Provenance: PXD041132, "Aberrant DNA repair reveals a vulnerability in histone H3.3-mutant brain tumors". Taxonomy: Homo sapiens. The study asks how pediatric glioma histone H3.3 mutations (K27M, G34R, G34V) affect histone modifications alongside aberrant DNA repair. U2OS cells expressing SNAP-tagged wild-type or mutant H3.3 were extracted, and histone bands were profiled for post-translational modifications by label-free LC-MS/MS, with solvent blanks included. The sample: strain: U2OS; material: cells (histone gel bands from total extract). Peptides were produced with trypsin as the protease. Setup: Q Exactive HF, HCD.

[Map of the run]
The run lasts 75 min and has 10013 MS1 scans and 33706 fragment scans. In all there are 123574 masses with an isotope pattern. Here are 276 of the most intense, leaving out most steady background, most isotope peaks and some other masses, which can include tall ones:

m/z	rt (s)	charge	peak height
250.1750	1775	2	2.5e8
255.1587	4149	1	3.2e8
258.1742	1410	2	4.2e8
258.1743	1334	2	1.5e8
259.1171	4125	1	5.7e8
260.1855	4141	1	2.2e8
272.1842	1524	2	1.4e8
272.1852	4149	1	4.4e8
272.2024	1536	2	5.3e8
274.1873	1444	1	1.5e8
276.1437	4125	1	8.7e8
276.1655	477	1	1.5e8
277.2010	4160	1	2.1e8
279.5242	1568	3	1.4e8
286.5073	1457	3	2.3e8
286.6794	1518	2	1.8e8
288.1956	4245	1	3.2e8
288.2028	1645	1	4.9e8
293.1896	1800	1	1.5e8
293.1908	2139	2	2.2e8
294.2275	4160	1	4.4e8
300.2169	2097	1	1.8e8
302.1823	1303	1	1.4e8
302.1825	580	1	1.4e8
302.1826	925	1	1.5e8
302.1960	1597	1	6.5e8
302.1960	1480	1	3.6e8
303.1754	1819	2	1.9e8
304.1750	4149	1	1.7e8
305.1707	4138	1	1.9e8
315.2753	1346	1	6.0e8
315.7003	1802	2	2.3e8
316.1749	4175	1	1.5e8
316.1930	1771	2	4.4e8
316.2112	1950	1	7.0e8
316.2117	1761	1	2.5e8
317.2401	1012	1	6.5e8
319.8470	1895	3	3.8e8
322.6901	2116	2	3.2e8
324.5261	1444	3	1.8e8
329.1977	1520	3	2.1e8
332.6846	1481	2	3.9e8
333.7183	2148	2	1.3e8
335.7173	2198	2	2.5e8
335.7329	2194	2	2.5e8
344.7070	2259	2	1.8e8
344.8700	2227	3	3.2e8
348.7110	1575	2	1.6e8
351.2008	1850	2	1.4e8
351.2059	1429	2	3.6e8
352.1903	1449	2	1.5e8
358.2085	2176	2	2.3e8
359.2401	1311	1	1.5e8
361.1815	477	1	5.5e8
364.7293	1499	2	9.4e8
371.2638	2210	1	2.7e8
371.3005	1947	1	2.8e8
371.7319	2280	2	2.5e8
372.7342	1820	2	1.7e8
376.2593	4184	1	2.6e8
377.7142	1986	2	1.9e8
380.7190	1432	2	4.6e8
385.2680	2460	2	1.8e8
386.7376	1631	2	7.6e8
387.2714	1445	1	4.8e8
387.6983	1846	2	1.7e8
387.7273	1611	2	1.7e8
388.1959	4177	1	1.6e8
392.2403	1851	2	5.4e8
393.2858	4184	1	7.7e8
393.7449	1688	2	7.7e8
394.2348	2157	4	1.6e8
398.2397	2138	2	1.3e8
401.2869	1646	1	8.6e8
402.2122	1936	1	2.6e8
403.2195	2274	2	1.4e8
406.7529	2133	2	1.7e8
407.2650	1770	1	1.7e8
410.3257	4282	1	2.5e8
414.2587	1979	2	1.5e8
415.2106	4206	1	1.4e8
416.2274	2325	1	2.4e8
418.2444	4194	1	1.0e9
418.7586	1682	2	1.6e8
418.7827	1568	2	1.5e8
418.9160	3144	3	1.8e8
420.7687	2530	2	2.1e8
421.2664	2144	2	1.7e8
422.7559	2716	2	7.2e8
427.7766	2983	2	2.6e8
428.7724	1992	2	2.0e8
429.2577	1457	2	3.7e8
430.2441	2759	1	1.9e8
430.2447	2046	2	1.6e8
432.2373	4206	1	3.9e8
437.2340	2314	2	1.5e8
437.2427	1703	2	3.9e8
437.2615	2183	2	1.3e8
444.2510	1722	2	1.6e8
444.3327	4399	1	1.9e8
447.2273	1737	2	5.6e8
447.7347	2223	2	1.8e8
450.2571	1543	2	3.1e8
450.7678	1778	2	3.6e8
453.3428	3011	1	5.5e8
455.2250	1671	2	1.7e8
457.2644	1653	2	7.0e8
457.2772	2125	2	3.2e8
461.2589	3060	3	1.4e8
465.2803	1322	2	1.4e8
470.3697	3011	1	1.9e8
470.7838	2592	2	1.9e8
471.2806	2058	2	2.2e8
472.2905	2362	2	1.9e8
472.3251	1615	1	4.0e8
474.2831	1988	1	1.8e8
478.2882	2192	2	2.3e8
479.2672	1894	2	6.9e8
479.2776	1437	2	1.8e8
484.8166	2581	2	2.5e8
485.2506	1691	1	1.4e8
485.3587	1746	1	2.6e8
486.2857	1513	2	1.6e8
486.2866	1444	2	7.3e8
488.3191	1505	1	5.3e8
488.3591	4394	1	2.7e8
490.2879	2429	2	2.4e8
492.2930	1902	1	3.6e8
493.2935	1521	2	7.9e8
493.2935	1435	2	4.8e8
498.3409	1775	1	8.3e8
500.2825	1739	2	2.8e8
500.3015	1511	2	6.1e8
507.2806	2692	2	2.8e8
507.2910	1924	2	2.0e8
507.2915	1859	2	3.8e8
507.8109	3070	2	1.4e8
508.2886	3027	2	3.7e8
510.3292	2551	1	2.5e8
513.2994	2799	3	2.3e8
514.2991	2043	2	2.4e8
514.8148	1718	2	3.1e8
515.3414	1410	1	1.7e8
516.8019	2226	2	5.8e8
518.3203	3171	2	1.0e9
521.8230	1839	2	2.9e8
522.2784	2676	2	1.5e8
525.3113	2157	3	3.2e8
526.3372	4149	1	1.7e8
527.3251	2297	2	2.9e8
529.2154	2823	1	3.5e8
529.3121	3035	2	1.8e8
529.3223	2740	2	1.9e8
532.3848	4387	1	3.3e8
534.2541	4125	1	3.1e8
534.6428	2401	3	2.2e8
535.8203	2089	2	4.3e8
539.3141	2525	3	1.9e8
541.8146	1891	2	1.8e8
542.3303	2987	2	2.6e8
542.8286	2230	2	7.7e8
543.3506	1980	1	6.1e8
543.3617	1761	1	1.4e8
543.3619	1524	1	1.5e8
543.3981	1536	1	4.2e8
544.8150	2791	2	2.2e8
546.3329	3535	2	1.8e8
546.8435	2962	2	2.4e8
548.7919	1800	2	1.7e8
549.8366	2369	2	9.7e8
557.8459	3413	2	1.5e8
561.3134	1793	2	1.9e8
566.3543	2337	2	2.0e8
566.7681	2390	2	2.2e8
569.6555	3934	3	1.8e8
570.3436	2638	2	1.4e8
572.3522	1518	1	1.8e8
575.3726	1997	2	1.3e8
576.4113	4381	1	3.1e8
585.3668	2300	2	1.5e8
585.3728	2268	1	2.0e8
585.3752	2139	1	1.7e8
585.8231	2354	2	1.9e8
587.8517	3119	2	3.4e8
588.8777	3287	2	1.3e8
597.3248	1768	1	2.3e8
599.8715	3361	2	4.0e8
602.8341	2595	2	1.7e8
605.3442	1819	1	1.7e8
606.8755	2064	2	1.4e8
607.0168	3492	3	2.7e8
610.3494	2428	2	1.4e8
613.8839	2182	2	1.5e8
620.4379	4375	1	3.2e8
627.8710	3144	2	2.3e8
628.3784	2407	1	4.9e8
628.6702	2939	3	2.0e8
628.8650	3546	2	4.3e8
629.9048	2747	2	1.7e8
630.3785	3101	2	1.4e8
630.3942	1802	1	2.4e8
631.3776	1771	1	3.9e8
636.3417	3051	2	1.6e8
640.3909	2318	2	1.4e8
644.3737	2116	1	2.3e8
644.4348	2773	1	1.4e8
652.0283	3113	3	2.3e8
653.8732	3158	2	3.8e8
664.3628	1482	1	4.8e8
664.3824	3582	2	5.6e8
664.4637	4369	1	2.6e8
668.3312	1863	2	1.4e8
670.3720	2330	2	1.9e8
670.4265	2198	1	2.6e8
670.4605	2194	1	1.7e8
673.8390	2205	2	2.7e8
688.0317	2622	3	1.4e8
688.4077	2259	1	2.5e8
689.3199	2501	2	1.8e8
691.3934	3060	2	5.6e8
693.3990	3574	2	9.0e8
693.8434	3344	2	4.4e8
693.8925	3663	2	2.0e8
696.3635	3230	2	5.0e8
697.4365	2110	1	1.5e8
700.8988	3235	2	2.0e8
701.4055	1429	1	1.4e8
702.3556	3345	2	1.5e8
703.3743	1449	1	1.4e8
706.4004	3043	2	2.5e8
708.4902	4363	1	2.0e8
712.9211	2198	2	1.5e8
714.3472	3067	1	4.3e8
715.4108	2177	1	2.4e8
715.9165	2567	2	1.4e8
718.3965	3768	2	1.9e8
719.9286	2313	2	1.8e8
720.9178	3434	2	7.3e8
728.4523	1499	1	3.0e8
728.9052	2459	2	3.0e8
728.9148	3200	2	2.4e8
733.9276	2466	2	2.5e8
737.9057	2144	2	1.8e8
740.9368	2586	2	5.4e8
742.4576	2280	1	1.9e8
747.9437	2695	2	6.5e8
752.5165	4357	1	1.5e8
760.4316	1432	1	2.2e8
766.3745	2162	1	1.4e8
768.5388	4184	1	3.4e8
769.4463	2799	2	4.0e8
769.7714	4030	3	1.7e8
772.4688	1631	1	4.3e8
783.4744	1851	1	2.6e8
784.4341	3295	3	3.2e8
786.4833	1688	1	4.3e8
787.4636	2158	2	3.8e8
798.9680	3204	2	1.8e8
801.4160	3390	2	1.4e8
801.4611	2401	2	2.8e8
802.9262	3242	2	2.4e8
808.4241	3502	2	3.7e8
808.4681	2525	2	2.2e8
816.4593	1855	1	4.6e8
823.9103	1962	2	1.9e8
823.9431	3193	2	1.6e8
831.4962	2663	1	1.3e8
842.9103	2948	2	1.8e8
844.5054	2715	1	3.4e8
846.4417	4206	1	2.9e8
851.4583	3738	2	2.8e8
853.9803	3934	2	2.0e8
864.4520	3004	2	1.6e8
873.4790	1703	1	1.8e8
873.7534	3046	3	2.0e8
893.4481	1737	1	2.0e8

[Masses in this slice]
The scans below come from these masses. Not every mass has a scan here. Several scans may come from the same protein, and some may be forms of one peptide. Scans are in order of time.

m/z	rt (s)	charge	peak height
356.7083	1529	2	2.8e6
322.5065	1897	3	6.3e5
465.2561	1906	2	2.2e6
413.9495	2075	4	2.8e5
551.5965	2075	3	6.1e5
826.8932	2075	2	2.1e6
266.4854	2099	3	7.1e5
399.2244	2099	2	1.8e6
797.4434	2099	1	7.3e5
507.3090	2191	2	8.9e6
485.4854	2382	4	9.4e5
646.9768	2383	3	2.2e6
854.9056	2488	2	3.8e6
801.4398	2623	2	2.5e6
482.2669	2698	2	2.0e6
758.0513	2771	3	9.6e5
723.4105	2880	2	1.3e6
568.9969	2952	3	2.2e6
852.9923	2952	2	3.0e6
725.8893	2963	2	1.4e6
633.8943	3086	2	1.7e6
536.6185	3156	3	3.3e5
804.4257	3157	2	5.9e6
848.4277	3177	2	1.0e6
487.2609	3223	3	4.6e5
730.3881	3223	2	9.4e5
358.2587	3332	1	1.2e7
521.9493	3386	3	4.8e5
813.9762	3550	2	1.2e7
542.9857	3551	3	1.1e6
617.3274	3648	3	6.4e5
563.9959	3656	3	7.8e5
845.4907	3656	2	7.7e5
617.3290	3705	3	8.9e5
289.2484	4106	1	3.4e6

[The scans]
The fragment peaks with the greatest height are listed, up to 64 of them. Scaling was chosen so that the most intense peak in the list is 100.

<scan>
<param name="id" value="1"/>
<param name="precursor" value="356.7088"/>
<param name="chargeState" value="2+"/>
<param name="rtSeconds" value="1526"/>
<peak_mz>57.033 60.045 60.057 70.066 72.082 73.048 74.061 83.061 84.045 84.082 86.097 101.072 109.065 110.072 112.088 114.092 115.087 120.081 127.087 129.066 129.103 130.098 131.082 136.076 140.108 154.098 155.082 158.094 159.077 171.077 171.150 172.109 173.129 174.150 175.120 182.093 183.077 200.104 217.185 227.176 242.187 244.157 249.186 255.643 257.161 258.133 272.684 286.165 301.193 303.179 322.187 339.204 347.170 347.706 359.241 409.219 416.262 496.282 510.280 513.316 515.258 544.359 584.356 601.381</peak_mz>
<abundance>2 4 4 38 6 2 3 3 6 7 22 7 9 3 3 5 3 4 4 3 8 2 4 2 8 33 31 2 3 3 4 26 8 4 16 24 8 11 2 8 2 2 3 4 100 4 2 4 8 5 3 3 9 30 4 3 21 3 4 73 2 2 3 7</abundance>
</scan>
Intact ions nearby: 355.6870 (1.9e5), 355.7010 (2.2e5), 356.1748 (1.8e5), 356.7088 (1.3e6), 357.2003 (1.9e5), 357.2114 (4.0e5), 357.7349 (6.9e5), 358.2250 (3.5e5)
Assignments:
175.120  y(1)
359.241  y(2)
513.316  y(4)
257.161  y(4)++
584.356  y(5)
129.066  b(2)
200.104  b(3)
158.094  y(1)-NH3
182.093  b(3)-H2O
101.072  a(2)
172.109  a(3)
347.706  prec-H2O++
127.087  int(GP-CO)
155.082  int(GP)
339.204  int(GPK[Propionyl])
70.066  imm(P)
112.088  imm(R-NH3)
Putative IDs: {"AGAGPK[Propionyl]R": "toss-up", "AGAPGK[Propionyl]R": "long shot"}
Two adjacent residues could be the other way round.
Source protein: Large neutral amino acids transporter small subunit 1 (SLC7A5, Q01650) (or a close relative), if the peptide is right

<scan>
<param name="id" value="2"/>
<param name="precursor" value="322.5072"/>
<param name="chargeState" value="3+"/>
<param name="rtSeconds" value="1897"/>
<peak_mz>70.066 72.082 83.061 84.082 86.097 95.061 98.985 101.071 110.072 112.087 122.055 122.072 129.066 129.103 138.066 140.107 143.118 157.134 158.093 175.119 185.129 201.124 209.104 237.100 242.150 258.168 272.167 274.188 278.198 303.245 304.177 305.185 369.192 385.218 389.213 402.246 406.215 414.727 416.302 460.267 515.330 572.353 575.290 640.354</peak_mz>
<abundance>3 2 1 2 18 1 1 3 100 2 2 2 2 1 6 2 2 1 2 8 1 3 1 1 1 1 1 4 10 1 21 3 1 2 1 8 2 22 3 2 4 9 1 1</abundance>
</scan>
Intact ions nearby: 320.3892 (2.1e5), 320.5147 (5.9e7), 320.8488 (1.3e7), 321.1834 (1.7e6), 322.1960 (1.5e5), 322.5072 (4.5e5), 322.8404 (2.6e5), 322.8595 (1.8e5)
Assignments:
175.119  y(1)
274.188  y(2)
460.267  y(3)
575.290  y(4)
414.727  y(6)++
158.093  y(1)-NH3
406.215  y(6)-NH3++
70.066  imm(P)
72.082  imm(V)
110.072  imm(H)
112.087  imm(R-NH3)
Putative IDs: {"HPRDWVR": "near certain"}
Source protein: Oxygen-dependent coproporphyrinogen-III oxidase, mitochondrial (CPOX, P36551)

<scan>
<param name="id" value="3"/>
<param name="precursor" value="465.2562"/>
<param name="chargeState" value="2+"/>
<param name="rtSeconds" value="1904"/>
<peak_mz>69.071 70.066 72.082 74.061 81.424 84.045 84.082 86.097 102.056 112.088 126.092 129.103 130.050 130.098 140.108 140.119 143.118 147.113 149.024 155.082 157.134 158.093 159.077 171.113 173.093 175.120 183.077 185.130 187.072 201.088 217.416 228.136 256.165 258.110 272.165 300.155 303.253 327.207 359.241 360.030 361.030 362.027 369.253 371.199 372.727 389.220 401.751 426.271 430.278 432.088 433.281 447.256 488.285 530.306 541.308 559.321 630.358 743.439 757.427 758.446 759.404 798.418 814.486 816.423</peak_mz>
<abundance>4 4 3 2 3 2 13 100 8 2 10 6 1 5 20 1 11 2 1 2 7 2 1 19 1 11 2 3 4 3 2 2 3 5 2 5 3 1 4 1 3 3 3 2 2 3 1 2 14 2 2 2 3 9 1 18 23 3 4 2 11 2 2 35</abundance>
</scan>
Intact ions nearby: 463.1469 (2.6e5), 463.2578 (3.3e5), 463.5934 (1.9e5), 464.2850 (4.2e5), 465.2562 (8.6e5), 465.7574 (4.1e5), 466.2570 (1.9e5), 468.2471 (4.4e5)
Assignments:
175.120  y(1)
359.241  y(2)
430.278  y(3)
559.321  y(4)
630.358  y(5)
759.404  y(6)
816.423  y(7)
171.113  b(2)
300.155  b(3)
158.093  y(1)-NH3
541.308  y(4)-H2O
798.418  y(7)-H2O
143.118  a(2)
272.165  a(3)
159.077  int(GE-CO)
173.093  int(EA-CO)
183.077  int(EA-H2O)
187.072  int(GE)
201.088  int(EA)
256.165  int(AK[Propionyl])
258.110  int(GEA)
84.045  imm(E-H2O)
86.097  imm(L/I)
102.056  imm(E)
112.088  imm(R-NH3)
Putative IDs: {"IGEAEAK[Propionyl]R": "very likely"}
Source protein: Flotillin-1 (FLOT1, O75955)

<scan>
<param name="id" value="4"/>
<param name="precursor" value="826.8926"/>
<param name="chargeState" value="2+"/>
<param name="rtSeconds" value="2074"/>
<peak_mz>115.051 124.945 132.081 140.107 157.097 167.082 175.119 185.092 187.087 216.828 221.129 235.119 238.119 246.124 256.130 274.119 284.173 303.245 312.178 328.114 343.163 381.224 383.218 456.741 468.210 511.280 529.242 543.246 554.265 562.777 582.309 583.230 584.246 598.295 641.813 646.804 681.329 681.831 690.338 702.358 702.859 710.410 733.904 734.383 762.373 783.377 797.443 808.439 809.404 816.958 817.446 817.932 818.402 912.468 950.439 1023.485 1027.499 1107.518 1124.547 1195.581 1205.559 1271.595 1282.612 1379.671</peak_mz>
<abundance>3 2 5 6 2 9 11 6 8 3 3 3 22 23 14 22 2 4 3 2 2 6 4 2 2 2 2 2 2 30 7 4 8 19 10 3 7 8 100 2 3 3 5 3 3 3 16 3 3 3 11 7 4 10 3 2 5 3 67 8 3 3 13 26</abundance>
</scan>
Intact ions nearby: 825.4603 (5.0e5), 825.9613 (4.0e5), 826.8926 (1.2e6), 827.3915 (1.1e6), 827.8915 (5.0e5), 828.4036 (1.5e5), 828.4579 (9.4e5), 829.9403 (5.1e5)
Assignments:
175.119  y(1)
312.178  y(2)
383.218  y(3)
511.280  y(4)
582.309  y(5)
710.410  y(6)
797.443  y(7)
912.468  y(8)
456.741  y(8)++
1027.499  y(9)
1124.547  y(10)
562.777  y(10)++
1195.581  y(11)
598.295  y(11)++
1282.612  y(12)
641.813  y(12)++
1379.671  y(13)
690.338  y(13)++
783.377  y(14)++
274.119  b(2)
529.242  b(5)
1107.518  y(10)-NH3
554.265  y(10)-NH3++
681.329  y(13)-H2O++
681.831  y(13)-NH3++
246.124  a(2)
157.097  int(PS-CO)
167.082  int(PS-H2O)
185.092  int(PS)
238.119  int(PSA-H2O)
256.130  int(PSA)
328.114  int(PDD)
468.210  int(PSAPD)
543.246  int(PDDSK)
Putative IDs: {"SWPSAPDDSKAQAHR": "near certain"}
Source protein: PDZ and LIM domain protein 4 (PDLIM4, P50479)

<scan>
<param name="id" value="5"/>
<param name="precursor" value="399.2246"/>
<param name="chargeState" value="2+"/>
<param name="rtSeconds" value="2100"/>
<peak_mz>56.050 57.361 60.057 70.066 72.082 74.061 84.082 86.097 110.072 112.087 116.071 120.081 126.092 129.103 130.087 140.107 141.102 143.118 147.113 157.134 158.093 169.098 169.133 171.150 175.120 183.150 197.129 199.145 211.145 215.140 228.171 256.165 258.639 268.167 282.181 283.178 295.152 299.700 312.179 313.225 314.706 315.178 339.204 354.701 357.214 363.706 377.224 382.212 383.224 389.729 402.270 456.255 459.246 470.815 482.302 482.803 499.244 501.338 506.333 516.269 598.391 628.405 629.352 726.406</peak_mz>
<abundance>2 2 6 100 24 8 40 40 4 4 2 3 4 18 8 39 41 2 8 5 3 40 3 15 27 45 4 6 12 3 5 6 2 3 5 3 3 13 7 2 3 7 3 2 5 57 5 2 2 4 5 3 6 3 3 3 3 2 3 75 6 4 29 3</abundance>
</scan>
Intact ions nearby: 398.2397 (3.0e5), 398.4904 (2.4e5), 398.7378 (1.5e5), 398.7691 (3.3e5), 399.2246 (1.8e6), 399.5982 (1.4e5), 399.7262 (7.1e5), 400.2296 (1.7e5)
Assignments:
175.120  y(1)
312.179  y(2)
459.246  y(3)
516.269  y(4)
258.639  y(4)++
629.352  y(5)
315.178  y(5)++
726.406  y(6)
363.706  y(6)++
169.098  b(2)
282.181  b(3)
339.204  b(4)
158.093  y(1)-NH3
295.152  y(2)-NH3
499.244  y(4)-NH3
141.102  a(2)
183.150  int(PI-CO)
211.145  int(PI)
268.167  int(PIG)
70.066  imm(P)
86.097  imm(L/I)
110.072  imm(H)
112.087  imm(R-NH3)
120.081  imm(F)
Putative IDs: {"APIGFHR": "near certain"}
Source protein: Spermatogenesis-defective protein 39 homolog (VIPAS39, Q9H9C1)

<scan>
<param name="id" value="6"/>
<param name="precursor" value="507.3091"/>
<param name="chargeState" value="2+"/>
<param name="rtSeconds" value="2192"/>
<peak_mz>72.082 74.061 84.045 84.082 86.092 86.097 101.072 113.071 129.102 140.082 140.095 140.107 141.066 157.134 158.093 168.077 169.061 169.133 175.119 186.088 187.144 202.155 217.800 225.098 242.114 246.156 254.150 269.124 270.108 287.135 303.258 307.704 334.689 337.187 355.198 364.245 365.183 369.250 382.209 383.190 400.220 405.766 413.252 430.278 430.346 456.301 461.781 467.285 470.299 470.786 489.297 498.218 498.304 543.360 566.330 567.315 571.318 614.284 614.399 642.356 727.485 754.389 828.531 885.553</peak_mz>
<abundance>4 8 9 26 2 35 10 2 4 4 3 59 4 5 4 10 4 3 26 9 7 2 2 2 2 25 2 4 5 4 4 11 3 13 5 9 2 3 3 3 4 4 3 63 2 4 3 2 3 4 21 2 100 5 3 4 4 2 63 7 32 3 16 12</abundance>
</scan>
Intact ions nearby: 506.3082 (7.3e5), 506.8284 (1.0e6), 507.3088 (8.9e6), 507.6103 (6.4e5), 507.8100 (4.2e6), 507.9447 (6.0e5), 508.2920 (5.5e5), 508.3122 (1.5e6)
Assignments:
175.119  y(1)
246.156  y(2)
430.278  y(3)
614.399  y(4)
307.704  y(4)++
727.485  y(5)
364.245  y(5)++
828.531  y(6)
885.553  y(7)
186.088  b(2)
287.135  b(3)
400.220  b(4)
413.252  y(3)-NH3
405.766  y(6)-H2O++
168.077  b(2)-H2O
169.061  b(2)-NH3
269.124  b(3)-H2O
270.108  b(3)-NH3
382.209  b(4)-H2O
383.190  b(4)-NH3
566.330  b(5)-H2O
567.315  b(5)-NH3
101.072  a(1)
158.093  a(2)
498.304  prec-H2O++
369.250  int(K[Propionyl]K[Propionyl])
74.061  imm(T)
84.045  imm(Q-NH3)
86.097  imm(L/I)
Putative IDs: {"QGTLK[Propionyl]K[Propionyl]AR": "very likely"}
Source protein: Midkine (MDK, P21741)

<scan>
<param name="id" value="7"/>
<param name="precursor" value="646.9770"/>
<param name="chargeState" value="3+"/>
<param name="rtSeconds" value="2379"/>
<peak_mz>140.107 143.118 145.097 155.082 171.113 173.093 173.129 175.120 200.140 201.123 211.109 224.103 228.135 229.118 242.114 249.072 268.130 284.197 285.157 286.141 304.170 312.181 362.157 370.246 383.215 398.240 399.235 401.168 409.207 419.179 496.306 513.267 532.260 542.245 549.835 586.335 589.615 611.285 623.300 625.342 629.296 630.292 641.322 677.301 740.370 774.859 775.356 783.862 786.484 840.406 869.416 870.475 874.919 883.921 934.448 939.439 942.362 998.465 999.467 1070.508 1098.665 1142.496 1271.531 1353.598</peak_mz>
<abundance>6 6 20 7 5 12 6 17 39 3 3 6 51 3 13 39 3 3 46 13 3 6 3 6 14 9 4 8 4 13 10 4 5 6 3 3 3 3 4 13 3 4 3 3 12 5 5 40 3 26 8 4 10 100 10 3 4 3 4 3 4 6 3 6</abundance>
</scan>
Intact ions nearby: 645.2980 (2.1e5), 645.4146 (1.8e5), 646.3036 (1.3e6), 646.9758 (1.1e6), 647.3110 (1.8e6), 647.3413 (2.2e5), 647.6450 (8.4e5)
Assignments:
175.120  y(1)
312.181  y(2)
383.215  y(3)
496.306  y(4)
625.342  y(5)
740.370  y(6)
869.416  y(7)
998.465  y(8)
1353.598  y(11)
677.301  y(11)++
783.862  y(13)++
840.406  y(14)++
883.921  y(15)++
589.615  y(15)+++
934.448  y(16)++
623.300  y(16)+++
173.093  b(2)
586.335  b(6)
1070.508  b(10)
304.170  y(5)-H2O++
774.859  y(13)-H2O++
775.356  y(13)-NH3++
874.919  y(15)-H2O++
155.082  b(2)-H2O
242.114  b(3)-H2O
285.157  b(6)-NH3++
145.097  a(2)
143.118  int(LG-CO)
171.113  int(LG)
173.129  int(SL-CO)
201.123  int(SL)
999.467  y(8) M+1
Putative IDs: {"ATSLGRPEEEEDELAHR": "near certain"}
Source protein: Oxygen-dependent coproporphyrinogen-III oxidase, mitochondrial (CPOX, P36551)

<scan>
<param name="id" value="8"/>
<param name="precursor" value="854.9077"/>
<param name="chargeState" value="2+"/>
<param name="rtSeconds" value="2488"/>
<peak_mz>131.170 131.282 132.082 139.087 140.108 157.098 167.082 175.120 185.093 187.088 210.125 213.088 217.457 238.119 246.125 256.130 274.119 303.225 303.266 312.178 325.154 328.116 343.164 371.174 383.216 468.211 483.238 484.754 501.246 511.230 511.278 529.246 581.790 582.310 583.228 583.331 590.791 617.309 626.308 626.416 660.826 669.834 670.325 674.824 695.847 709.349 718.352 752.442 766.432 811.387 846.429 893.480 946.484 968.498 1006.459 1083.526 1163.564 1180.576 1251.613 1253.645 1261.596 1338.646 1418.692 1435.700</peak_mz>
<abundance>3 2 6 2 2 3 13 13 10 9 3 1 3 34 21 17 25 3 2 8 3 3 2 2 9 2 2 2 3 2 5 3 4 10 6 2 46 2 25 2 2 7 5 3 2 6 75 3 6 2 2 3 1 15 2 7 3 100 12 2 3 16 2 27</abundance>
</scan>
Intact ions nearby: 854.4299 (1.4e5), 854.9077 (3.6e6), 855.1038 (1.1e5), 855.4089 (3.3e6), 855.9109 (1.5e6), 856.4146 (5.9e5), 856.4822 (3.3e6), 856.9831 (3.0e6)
Relative to scan 4, this peptide measures about 56.03 Da heavier. Shared peaks include scan 4's b(2), b(5), y(1), y(2), y(3), y(4) and y(5). Shifted by that mass, divided by the ion's charge: scan 4's y(6) to 766.432, y(8) to 968.498, y(8)++ to 484.754, y(9) to 1083.526, y(10) to 1180.576.
Assignments:
175.120  y(1)
312.178  y(2)
383.216  y(3)
511.278  y(4)
582.310  y(5)
766.432  y(6)
968.498  y(8)
484.754  y(8)++
1083.526  y(9)
1180.576  y(10)
590.791  y(10)++
1251.613  y(11)
626.308  y(11)++
1338.646  y(12)
669.834  y(12)++
1435.700  y(13)
718.352  y(13)++
811.387  y(14)++
274.119  b(2)
371.174  b(3)
529.246  b(5)
1163.564  y(10)-NH3
581.790  y(10)-H2O++
617.309  y(11)-H2O++
660.826  y(12)-H2O++
1418.692  y(13)-NH3
709.349  y(13)-H2O++
511.230  b(5)-H2O
246.125  a(2)
501.246  a(5)
157.098  int(PS-CO)
167.082  int(PS-H2O)
185.093  int(PS)
213.088  int(PD)
238.119  int(PSA-H2O)
256.130  int(PSA)
328.116  int(PDD)
468.211  int(PSAPD)
Putative IDs: {"SWPSAPDDSK[Propionyl]AQAHR": "very likely"}
Source protein: PDZ and LIM domain protein 4 (PDLIM4, P50479)

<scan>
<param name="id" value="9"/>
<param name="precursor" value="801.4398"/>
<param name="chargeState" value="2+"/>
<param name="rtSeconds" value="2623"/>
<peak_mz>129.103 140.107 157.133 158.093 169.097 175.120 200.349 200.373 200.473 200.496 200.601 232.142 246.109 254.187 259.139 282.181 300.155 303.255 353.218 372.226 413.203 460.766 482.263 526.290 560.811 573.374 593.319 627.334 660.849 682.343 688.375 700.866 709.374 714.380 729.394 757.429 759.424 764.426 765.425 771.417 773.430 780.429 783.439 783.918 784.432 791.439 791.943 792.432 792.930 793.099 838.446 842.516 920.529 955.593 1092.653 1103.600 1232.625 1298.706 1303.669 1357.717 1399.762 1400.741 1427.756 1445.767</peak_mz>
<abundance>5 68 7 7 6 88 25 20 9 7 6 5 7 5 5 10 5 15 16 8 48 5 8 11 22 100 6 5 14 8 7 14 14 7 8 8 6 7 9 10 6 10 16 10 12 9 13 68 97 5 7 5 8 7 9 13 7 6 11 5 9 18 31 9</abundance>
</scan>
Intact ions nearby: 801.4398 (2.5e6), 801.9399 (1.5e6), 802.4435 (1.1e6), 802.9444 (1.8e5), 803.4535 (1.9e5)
Assignments:
175.120  y(1)
764.426  y(5)
920.529  y(6)
460.766  y(6)++
560.811  y(8)++
660.849  y(10)++
709.374  y(11)++
282.181  b(2)
353.218  b(3)
482.263  b(4)
682.343  b(6)
838.446  b(7)
593.319  b(9)++
1298.706  b(10)
1427.756  b(11)
714.380  b(11)++
158.093  y(1)-NH3
1103.600  y(8)-NH3
1232.625  y(9)-NH3
1303.669  y(10)-NH3
1400.741  y(11)-NH3
700.866  y(11)-NH3++
157.133  a(1)
254.187  a(2)
1399.762  a(11)
792.432  prec-H2O++
792.930  prec-NH3++
169.097  int(PA)
Putative IDs: {"K[Propionyl]PAEAERYK[Propionyl]LER": "very likely"}
Source protein: Flotillin-1 (FLOT1, O75955)

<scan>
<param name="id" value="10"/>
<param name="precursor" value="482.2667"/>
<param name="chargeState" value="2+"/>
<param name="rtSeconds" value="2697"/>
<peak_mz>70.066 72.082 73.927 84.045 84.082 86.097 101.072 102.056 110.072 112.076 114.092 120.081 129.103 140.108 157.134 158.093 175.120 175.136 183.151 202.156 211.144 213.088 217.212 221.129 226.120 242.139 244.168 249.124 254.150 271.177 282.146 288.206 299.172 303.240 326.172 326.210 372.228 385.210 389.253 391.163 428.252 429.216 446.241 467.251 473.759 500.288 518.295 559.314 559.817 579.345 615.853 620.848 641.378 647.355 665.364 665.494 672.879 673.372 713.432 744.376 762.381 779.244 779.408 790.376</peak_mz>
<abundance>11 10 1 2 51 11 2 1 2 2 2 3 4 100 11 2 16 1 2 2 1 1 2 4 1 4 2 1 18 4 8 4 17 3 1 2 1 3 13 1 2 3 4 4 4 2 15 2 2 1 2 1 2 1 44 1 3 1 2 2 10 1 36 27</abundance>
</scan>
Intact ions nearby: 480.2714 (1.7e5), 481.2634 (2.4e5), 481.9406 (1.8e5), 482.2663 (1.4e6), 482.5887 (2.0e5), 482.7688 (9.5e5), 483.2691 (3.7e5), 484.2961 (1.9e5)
Assignments:
175.120  y(1)
288.206  y(2)
389.253  y(3)
518.295  y(4)
665.364  y(5)
779.408  y(6)
299.172  b(2)
446.241  b(3)
158.093  y(1)-NH3
372.228  y(3)-NH3
500.288  y(4)-H2O
647.355  y(5)-H2O
762.381  y(6)-NH3
282.146  b(2)-NH3
429.216  b(3)-NH3
157.134  a(1)
271.177  a(2)
473.759  prec-NH3++
391.163  int(NFE)
84.045  imm(E-H2O)
86.097  imm(L/I)
102.056  imm(E)
120.081  imm(F)
Putative IDs: {"K[Propionyl]NFETLR": "very likely"}
Source protein: Protein PBDC1 (PBDC1, Q9BVG4)

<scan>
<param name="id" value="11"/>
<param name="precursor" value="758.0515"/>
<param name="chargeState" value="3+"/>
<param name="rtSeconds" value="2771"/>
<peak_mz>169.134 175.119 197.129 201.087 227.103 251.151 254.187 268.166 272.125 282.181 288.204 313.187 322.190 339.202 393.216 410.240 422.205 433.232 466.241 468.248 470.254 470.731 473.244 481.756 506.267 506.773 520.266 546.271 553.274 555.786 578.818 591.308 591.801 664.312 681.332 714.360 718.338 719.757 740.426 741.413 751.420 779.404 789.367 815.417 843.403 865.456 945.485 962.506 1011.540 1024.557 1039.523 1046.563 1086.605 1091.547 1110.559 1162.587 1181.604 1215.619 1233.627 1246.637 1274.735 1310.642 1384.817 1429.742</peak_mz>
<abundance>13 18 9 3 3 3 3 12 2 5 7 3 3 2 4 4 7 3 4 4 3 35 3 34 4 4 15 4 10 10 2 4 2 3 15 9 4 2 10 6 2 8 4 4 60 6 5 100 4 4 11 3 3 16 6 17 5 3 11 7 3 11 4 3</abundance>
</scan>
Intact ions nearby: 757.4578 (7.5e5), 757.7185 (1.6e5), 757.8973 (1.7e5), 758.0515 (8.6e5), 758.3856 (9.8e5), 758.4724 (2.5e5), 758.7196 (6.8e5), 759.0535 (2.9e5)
Assignments:
175.119  y(1)
322.190  y(2)
466.241  y(4)
553.274  y(5)
681.332  y(6)
865.456  y(7)
433.232  y(7)++
962.506  y(8)
481.756  y(8)++
1091.547  y(9)
1162.587  y(10)
1233.627  y(11)
1429.742  y(13)
815.417  y(15)++
546.271  b(4)
714.360  b(6)
843.403  b(7)
422.205  b(7)++
470.731  b(8)++
1039.523  b(9)
520.266  b(9)++
1110.559  b(10)
555.786  b(10)++
1181.604  b(11)
591.308  b(11)++
1310.642  b(12)
664.312  y(6)-NH3
945.485  y(8)-NH3
473.244  y(8)-NH3++
1215.619  y(11)-H2O
197.129  b(2)-CH4SO
779.404  b(7)-CH4SO
1046.563  b(10)-CH4SO
1246.637  b(12)-CH4SO
201.087  int(AE)
227.103  int(EP)
254.187  int(PK[Propionyl]-CO)
268.166  int(PVA)
272.125  int(AAE)
282.181  int(PK[Propionyl])
313.187  int(K[Propionyl]Q)
339.202  int(PVAA)
410.240  int(PK[Propionyl]Q)
468.248  int(PVAAE)
Putative IDs: {"M[Oxidation]LREPAEPVAAEPK[Propionyl]QSGSFR": "very likely"}
Source protein: PDZ and LIM domain protein 4 (PDLIM4, P50479)

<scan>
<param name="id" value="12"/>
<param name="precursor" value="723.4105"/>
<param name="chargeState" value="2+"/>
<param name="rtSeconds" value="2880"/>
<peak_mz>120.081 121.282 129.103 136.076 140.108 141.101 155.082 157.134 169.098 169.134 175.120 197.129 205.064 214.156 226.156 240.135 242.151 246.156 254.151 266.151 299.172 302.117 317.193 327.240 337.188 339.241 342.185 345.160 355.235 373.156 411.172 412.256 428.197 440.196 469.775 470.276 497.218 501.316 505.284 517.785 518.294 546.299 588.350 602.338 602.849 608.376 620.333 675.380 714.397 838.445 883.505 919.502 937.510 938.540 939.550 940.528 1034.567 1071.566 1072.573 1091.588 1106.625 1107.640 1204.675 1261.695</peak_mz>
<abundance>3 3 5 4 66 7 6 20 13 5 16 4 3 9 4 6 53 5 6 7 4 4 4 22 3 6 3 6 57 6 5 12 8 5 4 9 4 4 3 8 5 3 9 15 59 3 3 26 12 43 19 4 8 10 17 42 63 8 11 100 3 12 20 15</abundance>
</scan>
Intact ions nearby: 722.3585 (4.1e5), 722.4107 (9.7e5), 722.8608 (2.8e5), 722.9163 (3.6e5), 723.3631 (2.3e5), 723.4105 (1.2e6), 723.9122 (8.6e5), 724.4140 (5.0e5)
Assignments:
175.120  y(1)
246.156  y(2)
317.193  y(3)
501.316  y(4)
588.350  y(5)
675.380  y(6)
838.445  y(7)
937.510  y(8)
1034.567  y(9)
517.785  y(9)++
1091.588  y(10)
546.299  y(10)++
1204.675  y(11)
1261.695  y(12)
242.151  b(2)
355.235  b(3)
412.256  b(4)
608.376  b(6)
919.502  y(8)-H2O
157.134  a(1)
214.156  a(2)
327.240  a(3)
155.082  int(GP)
169.134  int(PV-CO)
197.129  int(PV)
254.151  int(GPV)
136.076  imm(Y)
Putative IDs: {"K[Propionyl]GIGPVYSSK[Propionyl]AAR": "very likely"}
Source protein: Adenylosuccinate synthetase isozyme 2 (ADSS2, P30520)

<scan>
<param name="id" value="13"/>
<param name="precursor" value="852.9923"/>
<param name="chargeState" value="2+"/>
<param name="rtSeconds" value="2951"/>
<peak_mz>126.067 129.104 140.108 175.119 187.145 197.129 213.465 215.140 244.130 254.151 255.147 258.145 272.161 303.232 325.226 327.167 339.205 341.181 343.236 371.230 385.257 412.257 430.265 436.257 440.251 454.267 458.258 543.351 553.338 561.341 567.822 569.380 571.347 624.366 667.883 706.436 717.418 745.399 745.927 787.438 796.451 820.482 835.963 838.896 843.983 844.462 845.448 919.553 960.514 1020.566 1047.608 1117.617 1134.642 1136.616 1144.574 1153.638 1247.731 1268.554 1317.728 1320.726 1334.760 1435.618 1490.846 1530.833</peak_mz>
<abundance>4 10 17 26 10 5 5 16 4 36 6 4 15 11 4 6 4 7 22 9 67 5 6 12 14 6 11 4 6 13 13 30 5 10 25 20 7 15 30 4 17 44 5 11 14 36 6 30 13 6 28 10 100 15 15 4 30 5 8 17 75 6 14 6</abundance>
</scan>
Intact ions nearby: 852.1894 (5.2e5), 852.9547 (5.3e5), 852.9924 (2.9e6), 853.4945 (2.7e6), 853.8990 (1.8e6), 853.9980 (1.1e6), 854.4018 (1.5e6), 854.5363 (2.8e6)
Assignments:
175.119  y(1)
385.257  y(3)
569.380  y(4)
706.436  y(5)
820.482  y(6)
919.553  y(7)
1047.608  y(8)
1134.642  y(9)
567.822  y(9)++
1247.731  y(10)
624.366  y(10)++
1334.760  y(11)
667.883  y(11)++
717.418  y(12)++
1490.846  y(13)
745.927  y(13)++
796.451  y(14)++
215.140  b(2)
272.161  b(3)
371.230  b(4)
458.258  b(5)
571.347  b(6)
1136.616  b(11)
1320.726  b(12)
1117.617  y(9)-NH3
1317.728  y(11)-NH3
197.129  b(2)-H2O
254.151  b(3)-H2O
440.251  b(5)-H2O
553.338  b(6)-H2O
187.145  a(2)
343.236  a(4)
430.265  a(5)
543.351  a(6)
843.983  prec-H2O++
244.130  int(GVS)
258.145  int(TGV)
Putative IDs: {"LTGVSISQVNHK[Propionyl]PLR": "very likely"}
Source protein: Flotillin-1 (FLOT1, O75955)

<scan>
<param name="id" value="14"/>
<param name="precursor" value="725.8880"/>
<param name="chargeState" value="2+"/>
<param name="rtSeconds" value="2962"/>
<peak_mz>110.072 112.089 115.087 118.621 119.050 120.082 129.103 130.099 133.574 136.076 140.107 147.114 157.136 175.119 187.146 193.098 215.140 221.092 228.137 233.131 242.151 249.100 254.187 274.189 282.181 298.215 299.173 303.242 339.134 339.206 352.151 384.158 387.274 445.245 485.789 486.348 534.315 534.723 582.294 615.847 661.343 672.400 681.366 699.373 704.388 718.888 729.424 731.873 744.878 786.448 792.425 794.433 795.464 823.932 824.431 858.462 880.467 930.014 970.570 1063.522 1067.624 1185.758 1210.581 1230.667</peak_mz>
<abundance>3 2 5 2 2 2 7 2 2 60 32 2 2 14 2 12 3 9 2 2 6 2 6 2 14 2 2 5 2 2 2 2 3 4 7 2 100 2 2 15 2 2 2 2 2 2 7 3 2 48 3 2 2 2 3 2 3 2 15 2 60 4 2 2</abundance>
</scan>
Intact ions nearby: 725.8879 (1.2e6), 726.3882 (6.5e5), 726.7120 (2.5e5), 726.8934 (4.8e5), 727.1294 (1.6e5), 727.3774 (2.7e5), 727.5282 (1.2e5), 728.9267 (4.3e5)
Assignments:
175.119  y(1)
274.189  y(2)
387.274  y(3)
486.348  y(4)
672.400  y(6)
729.424  y(7)
786.448  y(8)
970.570  y(9)
485.789  y(9)++
1067.624  y(10)
534.315  y(10)++
615.847  y(11)++
221.092  b(2)
384.158  b(3)
193.098  a(2)
242.151  int(K[Propionyl]G)
254.187  int(PK[Propionyl]-CO)
282.181  int(PK[Propionyl])
299.173  int(K[Propionyl]GG)
339.206  int(PK[Propionyl]G)
445.245  int(YPK[Propionyl])
582.294  int(PK[Propionyl]GGGE)
112.089  imm(R-NH3)
136.076  imm(Y)
Putative IDs: {"GYYPK[Propionyl]GGGEVIVR": "very likely"}
Source protein: RNA 3'-terminal phosphate cyclase (RTCA, O00442)

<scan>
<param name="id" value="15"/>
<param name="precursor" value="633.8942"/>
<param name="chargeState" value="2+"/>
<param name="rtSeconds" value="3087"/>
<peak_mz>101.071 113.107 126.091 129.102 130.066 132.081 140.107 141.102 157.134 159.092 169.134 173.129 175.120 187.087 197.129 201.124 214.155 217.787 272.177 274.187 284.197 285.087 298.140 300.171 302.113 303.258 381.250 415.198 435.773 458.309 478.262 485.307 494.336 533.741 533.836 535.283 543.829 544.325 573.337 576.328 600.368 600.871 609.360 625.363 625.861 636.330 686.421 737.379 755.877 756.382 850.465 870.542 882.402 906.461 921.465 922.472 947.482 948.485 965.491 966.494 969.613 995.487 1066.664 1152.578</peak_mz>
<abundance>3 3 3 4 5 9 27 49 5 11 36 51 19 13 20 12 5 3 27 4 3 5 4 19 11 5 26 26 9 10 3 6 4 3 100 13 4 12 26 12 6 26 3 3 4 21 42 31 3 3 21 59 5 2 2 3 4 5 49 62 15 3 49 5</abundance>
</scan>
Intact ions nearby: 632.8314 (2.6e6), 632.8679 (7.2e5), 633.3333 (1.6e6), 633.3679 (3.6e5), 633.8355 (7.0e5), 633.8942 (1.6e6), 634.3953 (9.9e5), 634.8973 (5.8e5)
Assignments:
175.120  y(1)
274.187  y(2)
458.309  y(3)
573.337  y(4)
686.421  y(5)
870.542  y(6)
435.773  y(6)++
969.613  y(7)
485.307  y(7)++
1066.664  y(8)
533.836  y(8)++
201.124  b(2)
173.129  a(2)
381.250  int(PVK[Propionyl])
494.336  int(PVK[Propionyl]I)
609.360  int(PVK[Propionyl]ID)
Putative IDs: {"TVPVK[Propionyl]IDK[Propionyl]VR": "very likely"}
Source protein: Signal recognition particle subunit SRP68 (SRP68, Q9UHB9)

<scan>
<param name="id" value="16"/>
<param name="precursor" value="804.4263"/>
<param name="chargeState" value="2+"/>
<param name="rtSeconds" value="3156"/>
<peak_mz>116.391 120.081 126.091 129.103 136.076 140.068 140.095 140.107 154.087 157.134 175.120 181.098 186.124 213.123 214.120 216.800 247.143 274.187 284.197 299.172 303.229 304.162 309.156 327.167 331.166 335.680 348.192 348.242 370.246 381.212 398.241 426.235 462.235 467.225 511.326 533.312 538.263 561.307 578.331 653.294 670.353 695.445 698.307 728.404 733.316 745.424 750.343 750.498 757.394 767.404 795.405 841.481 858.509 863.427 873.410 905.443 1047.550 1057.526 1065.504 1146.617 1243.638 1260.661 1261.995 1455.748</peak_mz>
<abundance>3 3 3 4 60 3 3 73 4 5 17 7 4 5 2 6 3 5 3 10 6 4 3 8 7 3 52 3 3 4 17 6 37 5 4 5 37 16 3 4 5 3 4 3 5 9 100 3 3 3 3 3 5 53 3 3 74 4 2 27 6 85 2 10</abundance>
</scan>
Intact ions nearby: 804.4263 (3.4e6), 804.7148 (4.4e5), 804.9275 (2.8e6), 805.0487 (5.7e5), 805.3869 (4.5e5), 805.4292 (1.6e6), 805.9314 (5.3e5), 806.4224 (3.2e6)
Assignments:
175.120  y(1)
304.162  y(2)
467.225  y(3)
538.263  y(4)
653.294  y(5)
750.343  y(6)
863.427  y(7)
1047.550  y(8)
1146.617  y(9)
1260.661  y(10)
348.192  b(2)
462.235  b(3)
561.307  b(4)
745.424  b(5)
858.509  b(6)
733.316  y(6)-NH3
1243.638  y(10)-NH3
331.166  b(2)-NH3
728.404  b(5)-NH3
841.481  b(6)-NH3
533.312  a(4)
186.124  int(NV-CO)
214.120  int(NV)
284.197  int(VK[Propionyl])
299.172  int(K[Propionyl]N)
398.241  int(K[Propionyl]NV)
511.326  int(NVK[Propionyl]L)
136.076  imm(Y)
Putative IDs: {"YK[Propionyl]NVK[Propionyl]LPDAYER": "very likely"}
Source protein: Glucose-6-phosphate 1-dehydrogenase (G6PD, P11413)

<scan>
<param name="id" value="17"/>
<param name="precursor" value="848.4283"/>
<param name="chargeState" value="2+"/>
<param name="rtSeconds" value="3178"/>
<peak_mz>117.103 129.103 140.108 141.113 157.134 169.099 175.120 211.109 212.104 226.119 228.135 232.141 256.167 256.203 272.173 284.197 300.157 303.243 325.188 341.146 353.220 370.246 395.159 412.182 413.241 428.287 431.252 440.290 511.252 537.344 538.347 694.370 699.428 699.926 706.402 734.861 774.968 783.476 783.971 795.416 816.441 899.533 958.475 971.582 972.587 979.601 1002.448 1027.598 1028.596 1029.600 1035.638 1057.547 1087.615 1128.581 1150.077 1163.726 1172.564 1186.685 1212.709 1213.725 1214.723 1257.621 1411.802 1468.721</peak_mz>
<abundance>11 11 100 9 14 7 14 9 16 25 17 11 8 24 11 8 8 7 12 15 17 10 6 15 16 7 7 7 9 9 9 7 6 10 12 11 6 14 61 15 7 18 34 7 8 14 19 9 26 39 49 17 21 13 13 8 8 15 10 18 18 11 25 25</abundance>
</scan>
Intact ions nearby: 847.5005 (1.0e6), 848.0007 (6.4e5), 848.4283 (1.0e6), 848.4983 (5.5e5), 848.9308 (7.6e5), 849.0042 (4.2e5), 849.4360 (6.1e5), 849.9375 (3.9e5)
Assignments:
694.370  y(5)
795.416  y(6)
958.475  y(7)
1057.547  y(8)
1128.581  y(9)
1257.621  y(10)
1468.721  y(12)
734.861  y(12)++
228.135  b(2)
325.188  b(3)
129.103  y(1)-H2O
211.109  b(2)-NH3
Putative IDs: {"VQPNEAVYTK[Propionyl]MMTK": "likely", "VQPNEAVYTKMMTK[Propionyl]": "long shot"}
The doubt is over which residue is modified.
Source protein: Glucose-6-phosphate 1-dehydrogenase (G6PD, P11413)

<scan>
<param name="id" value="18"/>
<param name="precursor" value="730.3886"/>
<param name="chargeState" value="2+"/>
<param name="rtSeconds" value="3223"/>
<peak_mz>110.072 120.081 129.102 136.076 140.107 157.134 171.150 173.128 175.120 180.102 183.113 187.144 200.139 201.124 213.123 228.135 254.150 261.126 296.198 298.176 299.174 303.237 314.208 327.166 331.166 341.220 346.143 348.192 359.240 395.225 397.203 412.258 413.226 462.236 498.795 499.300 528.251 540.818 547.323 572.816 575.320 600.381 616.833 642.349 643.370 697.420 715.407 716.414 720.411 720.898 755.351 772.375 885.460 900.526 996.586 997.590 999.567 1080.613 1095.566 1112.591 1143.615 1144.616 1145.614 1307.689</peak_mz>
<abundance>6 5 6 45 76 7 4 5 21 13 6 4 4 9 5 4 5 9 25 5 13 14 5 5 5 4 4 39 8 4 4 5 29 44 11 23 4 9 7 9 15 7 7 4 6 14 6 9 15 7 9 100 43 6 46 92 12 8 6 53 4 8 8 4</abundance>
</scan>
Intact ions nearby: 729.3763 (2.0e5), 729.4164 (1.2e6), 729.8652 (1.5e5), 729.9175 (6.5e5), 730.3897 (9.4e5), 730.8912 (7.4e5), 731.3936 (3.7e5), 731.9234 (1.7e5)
Assignments:
175.120  y(1)
413.226  y(3)
528.251  y(4)
772.375  y(6)
885.460  y(7)
1112.591  y(9)
348.192  b(2)
462.236  b(3)
575.320  b(4)
755.351  y(6)-NH3
1095.566  y(9)-NH3
331.166  b(2)-NH3
547.323  a(4)
200.139  int(NI-CO)
228.135  int(NI)
299.174  int(K[Propionyl]N)
341.220  int(NIL)
412.258  int(K[Propionyl]NI)
110.072  imm(H)
120.081  imm(F)
136.076  imm(Y)
Putative IDs: {"YK[Propionyl]NILPFDHTR": "very likely"}
Source protein: Tyrosine-protein phosphatase non-receptor type 11 (PTPN11, Q06124)

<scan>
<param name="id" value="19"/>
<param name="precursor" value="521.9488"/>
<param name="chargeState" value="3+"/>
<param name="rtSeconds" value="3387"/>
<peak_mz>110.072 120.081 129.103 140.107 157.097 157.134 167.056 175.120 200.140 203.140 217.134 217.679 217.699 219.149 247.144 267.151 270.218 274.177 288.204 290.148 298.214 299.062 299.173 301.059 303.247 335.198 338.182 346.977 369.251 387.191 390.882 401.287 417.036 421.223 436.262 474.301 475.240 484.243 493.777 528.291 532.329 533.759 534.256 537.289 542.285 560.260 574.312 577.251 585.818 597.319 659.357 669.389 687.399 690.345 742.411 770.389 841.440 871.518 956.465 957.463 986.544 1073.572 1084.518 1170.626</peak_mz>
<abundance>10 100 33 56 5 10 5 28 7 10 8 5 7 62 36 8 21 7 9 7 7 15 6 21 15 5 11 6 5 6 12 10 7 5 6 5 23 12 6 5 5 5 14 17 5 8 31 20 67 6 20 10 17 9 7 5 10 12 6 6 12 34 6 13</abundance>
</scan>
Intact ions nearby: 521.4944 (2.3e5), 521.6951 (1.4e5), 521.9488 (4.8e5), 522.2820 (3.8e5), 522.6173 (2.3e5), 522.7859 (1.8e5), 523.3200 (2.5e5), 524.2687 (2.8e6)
Assignments:
175.120  y(1)
338.182  y(2)
475.240  y(3)
574.312  y(4)
687.399  y(5)
871.518  y(6)
436.262  y(6)++
986.544  y(7)
493.777  y(7)++
1073.572  y(8)
537.289  y(8)++
1170.626  y(9)
585.818  y(9)++
390.882  y(9)+++
659.357  y(10)++
247.144  b(2)
528.291  y(8)-H2O++
219.149  a(2)
270.218  int(K[Propionyl]I-CO)
298.214  int(K[Propionyl]I)
387.191  int(SDK[Propionyl])
484.243  int(PSDK[Propionyl])
110.072  imm(H)
120.081  imm(F)
Putative IDs: {"VFFPSDK[Propionyl]IVHYR": "very likely"}
Source protein: Transcription elongation factor, mitochondrial (TEFM, Q96QE5)

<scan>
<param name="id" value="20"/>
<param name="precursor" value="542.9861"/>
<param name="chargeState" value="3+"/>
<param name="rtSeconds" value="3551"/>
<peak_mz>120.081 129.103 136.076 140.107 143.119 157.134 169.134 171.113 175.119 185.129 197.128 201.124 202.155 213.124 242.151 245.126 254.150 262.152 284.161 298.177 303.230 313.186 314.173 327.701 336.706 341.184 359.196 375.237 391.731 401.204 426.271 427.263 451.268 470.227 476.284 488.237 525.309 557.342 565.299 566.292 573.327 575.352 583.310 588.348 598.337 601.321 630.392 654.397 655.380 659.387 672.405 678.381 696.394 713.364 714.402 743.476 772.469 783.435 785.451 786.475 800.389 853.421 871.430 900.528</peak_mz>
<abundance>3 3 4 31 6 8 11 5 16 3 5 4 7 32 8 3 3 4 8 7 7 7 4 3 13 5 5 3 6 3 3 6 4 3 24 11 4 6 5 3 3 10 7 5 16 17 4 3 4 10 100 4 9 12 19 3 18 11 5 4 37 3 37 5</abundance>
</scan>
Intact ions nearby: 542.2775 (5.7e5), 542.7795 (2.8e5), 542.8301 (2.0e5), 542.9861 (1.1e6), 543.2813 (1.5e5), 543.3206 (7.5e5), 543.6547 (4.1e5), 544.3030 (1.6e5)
Assignments:
175.119  y(1)
262.152  y(2)
375.237  y(3)
476.284  y(4)
575.352  y(5)
672.405  y(6)
336.706  y(6)++
359.196  b(3)
488.237  b(4)
601.321  b(5)
714.402  b(6)
245.126  y(2)-NH3
557.342  y(5)-H2O
654.397  y(6)-H2O
655.380  y(6)-NH3
327.701  y(6)-H2O++
783.435  y(7)-NH3
391.731  y(7)-H2O++
341.184  b(3)-H2O
470.227  b(4)-H2O
583.310  b(5)-H2O
696.394  b(6)-H2O
573.327  a(5)
169.134  int(PV-CO)
197.128  int(PV)
201.124  int(VT)
242.151  int(LQ)
298.177  int(PVT)
314.173  int(K[Propionyl]E)
401.204  int(SK[Propionyl]E)
Putative IDs: {"SSK[Propionyl]ELLLQPVTISR": "very likely"}
Source protein: Actin-related protein 2/3 complex subunit 4 (ARPC4, P59998)

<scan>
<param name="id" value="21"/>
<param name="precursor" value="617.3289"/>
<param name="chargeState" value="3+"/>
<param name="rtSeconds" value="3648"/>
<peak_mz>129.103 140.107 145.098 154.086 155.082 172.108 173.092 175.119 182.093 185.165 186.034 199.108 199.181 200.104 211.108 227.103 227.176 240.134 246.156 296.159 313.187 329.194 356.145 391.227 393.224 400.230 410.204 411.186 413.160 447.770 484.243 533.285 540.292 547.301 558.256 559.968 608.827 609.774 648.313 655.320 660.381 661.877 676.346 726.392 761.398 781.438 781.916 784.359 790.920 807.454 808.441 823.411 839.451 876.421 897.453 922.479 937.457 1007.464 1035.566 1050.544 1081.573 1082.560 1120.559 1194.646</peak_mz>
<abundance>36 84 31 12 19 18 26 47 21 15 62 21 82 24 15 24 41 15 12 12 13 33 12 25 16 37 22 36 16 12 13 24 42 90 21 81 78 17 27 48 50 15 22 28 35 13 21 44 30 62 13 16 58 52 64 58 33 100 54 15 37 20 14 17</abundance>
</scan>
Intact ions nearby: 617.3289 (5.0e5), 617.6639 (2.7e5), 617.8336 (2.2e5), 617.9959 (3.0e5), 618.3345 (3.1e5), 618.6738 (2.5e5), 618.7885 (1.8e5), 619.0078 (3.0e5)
Assignments:
175.119  y(1)
246.156  y(2)
393.224  y(3)
540.292  y(4)
655.320  y(5)
784.359  y(6)
897.453  y(7)
1081.573  y(8)
1194.646  y(9)
661.877  y(10)++
726.392  y(11)++
790.920  y(12)++
839.451  y(13)++
559.968  y(13)+++
173.092  b(2)
781.916  y(12)-H2O++
155.082  b(2)-H2O
145.098  a(2)
356.145  int(PEE)
484.243  int(PEEK)
Putative IDs: {"ATPEEKLK[Propionyl]LEDFFAR": "very likely"}
Source protein: Glucose-6-phosphate 1-dehydrogenase (G6PD, P11413)

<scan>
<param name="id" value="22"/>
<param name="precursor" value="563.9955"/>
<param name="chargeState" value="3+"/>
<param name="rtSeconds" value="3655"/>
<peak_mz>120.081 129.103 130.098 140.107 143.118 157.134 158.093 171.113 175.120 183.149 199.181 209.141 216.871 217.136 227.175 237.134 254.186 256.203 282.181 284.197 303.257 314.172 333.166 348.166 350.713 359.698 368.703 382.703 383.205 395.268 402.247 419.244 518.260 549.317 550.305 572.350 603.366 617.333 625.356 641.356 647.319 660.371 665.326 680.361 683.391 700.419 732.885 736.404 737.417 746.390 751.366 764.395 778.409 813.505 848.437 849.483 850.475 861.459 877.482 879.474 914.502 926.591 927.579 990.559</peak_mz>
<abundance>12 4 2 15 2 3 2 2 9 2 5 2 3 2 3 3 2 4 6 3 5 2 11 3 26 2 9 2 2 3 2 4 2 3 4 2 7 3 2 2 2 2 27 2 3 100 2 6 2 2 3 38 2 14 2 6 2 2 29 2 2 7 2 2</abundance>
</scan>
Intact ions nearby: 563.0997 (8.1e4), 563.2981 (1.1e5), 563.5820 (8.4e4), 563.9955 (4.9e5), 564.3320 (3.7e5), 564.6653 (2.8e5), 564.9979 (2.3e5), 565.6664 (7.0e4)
Assignments:
175.120  y(1)
419.244  y(3)
603.366  y(4)
700.419  y(5)
350.713  y(5)++
813.505  y(6)
926.591  y(7)
237.134  b(2)
550.305  b(4)
665.326  b(5)
333.166  b(5)++
764.395  b(6)
382.703  b(6)++
877.482  b(7)
990.559  b(8)
158.093  y(1)-NH3
683.391  y(5)-NH3
348.166  b(3)-H2O
647.319  b(5)-H2O
746.390  b(6)-H2O
209.141  a(2)
736.404  a(6)
849.483  a(7)
199.181  int(LI-CO)
227.175  int(LI)
254.186  int(PK[Propionyl]-CO)
282.181  int(PK[Propionyl])
314.172  int(EK[Propionyl])
395.268  int(IPK[Propionyl])
Putative IDs: {"HVEK[Propionyl]DVLIPK[Propionyl]IMR": "very likely"}
Source protein: COX assembly mitochondrial protein homolog (CMC1, Q7Z7K0)

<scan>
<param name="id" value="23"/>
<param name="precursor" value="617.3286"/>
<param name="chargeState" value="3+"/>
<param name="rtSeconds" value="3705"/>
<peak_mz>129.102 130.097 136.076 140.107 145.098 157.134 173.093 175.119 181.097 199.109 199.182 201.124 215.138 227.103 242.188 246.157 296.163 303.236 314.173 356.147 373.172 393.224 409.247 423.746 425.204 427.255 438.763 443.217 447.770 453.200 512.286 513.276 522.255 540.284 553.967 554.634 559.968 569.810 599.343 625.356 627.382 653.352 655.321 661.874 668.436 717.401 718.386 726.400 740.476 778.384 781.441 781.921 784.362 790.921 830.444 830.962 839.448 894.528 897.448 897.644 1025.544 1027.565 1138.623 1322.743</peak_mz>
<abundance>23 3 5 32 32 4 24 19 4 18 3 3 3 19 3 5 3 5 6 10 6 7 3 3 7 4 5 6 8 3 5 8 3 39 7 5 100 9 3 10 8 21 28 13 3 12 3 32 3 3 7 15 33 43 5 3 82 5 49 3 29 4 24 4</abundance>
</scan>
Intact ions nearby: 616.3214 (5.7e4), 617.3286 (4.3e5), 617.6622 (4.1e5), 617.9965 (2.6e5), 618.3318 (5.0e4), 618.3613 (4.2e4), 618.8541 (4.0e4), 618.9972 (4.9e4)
The same precursor as scan 21. A modification may sit on another residue here, which would move the fragments between the two sites. Recurring here: that scan's y(5), y(6), y(7), y(10)++, y(11)++, y(12)++, y(13)++ and y(13)+++.
Assignments:
175.119  y(1)
246.157  y(2)
393.224  y(3)
655.321  y(5)
784.362  y(6)
897.448  y(7)
1025.544  y(8)
513.276  y(8)++
1138.623  y(9)
1322.743  y(10)
661.874  y(10)++
726.400  y(11)++
790.921  y(12)++
839.448  y(13)++
559.968  y(13)+++
173.093  b(2)
717.401  y(11)-H2O++
781.921  y(12)-H2O++
830.444  y(13)-H2O++
145.098  a(2)
181.097  int(TP-H2O)
199.109  int(TP)
227.103  int(PE)
242.188  int(LK)
296.163  int(EK[Propionyl]-H2O)
314.173  int(EK[Propionyl])
356.147  int(PEE)
409.247  int(EK[Propionyl]L-H2O)
425.204  int(EEK[Propionyl]-H2O)
427.255  int(EK[Propionyl]L)
443.217  int(EEK[Propionyl])
653.352  int(PEEK[Propionyl]L)
Putative IDs: {"ATPEEK[Propionyl]LKLEDFFAR": "very likely"}
Source protein: Glucose-6-phosphate 1-dehydrogenase (G6PD, P11413)

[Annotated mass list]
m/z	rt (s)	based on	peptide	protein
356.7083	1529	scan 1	AGAGPK[Propionyl]R (only a guess)	SLC7A5 (or a close relative), if the peptide is right
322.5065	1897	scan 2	HPRDWVR	CPOX
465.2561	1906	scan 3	IGEAEAK[Propionyl]R	FLOT1
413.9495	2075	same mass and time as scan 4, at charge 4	SWPSAPDDSKAQAHR	PDLIM4
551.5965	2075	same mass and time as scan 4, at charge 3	SWPSAPDDSKAQAHR	PDLIM4
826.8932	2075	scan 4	SWPSAPDDSKAQAHR	PDLIM4
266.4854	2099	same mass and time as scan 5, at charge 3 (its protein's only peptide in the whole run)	APIGFHR	VIPAS39 (rests on one peptide)
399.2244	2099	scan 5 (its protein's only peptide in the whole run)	APIGFHR	VIPAS39 (rests on one peptide)
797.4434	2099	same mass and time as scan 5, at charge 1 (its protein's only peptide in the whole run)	APIGFHR	VIPAS39 (rests on one peptide)
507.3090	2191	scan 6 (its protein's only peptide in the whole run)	QGTLK[Propionyl]K[Propionyl]AR	MDK (rests on one peptide)
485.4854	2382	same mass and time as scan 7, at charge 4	ATSLGRPEEEEDELAHR	CPOX
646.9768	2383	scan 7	ATSLGRPEEEEDELAHR	CPOX
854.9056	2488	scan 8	SWPSAPDDSK[Propionyl]AQAHR	PDLIM4
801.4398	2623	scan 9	K[Propionyl]PAEAERYK[Propionyl]LER	FLOT1
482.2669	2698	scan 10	K[Propionyl]NFETLR	PBDC1
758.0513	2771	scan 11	M[Oxidation]LREPAEPVAAEPK[Propionyl]QSGSFR	PDLIM4
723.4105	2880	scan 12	K[Propionyl]GIGPVYSSK[Propionyl]AAR	ADSS2
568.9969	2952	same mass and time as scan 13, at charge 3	LTGVSISQVNHK[Propionyl]PLR	FLOT1
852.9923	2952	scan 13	LTGVSISQVNHK[Propionyl]PLR	FLOT1
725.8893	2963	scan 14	GYYPK[Propionyl]GGGEVIVR	RTCA
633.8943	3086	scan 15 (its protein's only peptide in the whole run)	TVPVK[Propionyl]IDK[Propionyl]VR	SRP68 (rests on one peptide)
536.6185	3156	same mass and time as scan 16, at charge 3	YK[Propionyl]NVK[Propionyl]LPDAYER	G6PD
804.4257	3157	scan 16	YK[Propionyl]NVK[Propionyl]LPDAYER	G6PD
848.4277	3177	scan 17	VQPNEAVYTK[Propionyl]MMTK (site uncertain)	G6PD
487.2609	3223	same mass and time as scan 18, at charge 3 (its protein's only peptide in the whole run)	YK[Propionyl]NILPFDHTR	PTPN11 (rests on one peptide)
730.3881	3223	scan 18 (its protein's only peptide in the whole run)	YK[Propionyl]NILPFDHTR	PTPN11 (rests on one peptide)
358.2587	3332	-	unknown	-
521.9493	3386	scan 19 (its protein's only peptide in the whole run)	VFFPSDK[Propionyl]IVHYR	TEFM (rests on one peptide)
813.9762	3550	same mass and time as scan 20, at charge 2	SSK[Propionyl]ELLLQPVTISR	ARPC4
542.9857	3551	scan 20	SSK[Propionyl]ELLLQPVTISR	ARPC4
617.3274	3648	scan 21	ATPEEKLK[Propionyl]LEDFFAR	G6PD
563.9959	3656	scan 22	HVEK[Propionyl]DVLIPK[Propionyl]IMR	CMC1
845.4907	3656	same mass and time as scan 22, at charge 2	HVEK[Propionyl]DVLIPK[Propionyl]IMR	CMC1
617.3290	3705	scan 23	ATPEEK[Propionyl]LKLEDFFAR	G6PD
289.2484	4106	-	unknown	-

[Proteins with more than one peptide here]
- Scans 2 and 7: 2 peptides of Oxygen-dependent coproporphyrinogen-III oxidase, mitochondrial (CPOX, P36551). These scans cover residues 110-126 and 448-454 of its 454 residues.
- Scans 3, 9 and 13: 3 peptides of Flotillin-1 (FLOT1, O75955). These scans cover residues 178-185, 285-296 and 411-425 of its 427 residues.
- Scans 4, 8 and 11: 2 peptides of PDZ and LIM domain protein 4 (PDLIM4, P50479). These scans cover residues 87-101 and 193-212 of its 330 residues.
- Scans 16, 17, 21 and 23: 3 peptides of Glucose-6-phosphate 1-dehydrogenase (G6PD, P11413). These scans cover residues 90-104, 394-407 and 428-439 of its 515 residues.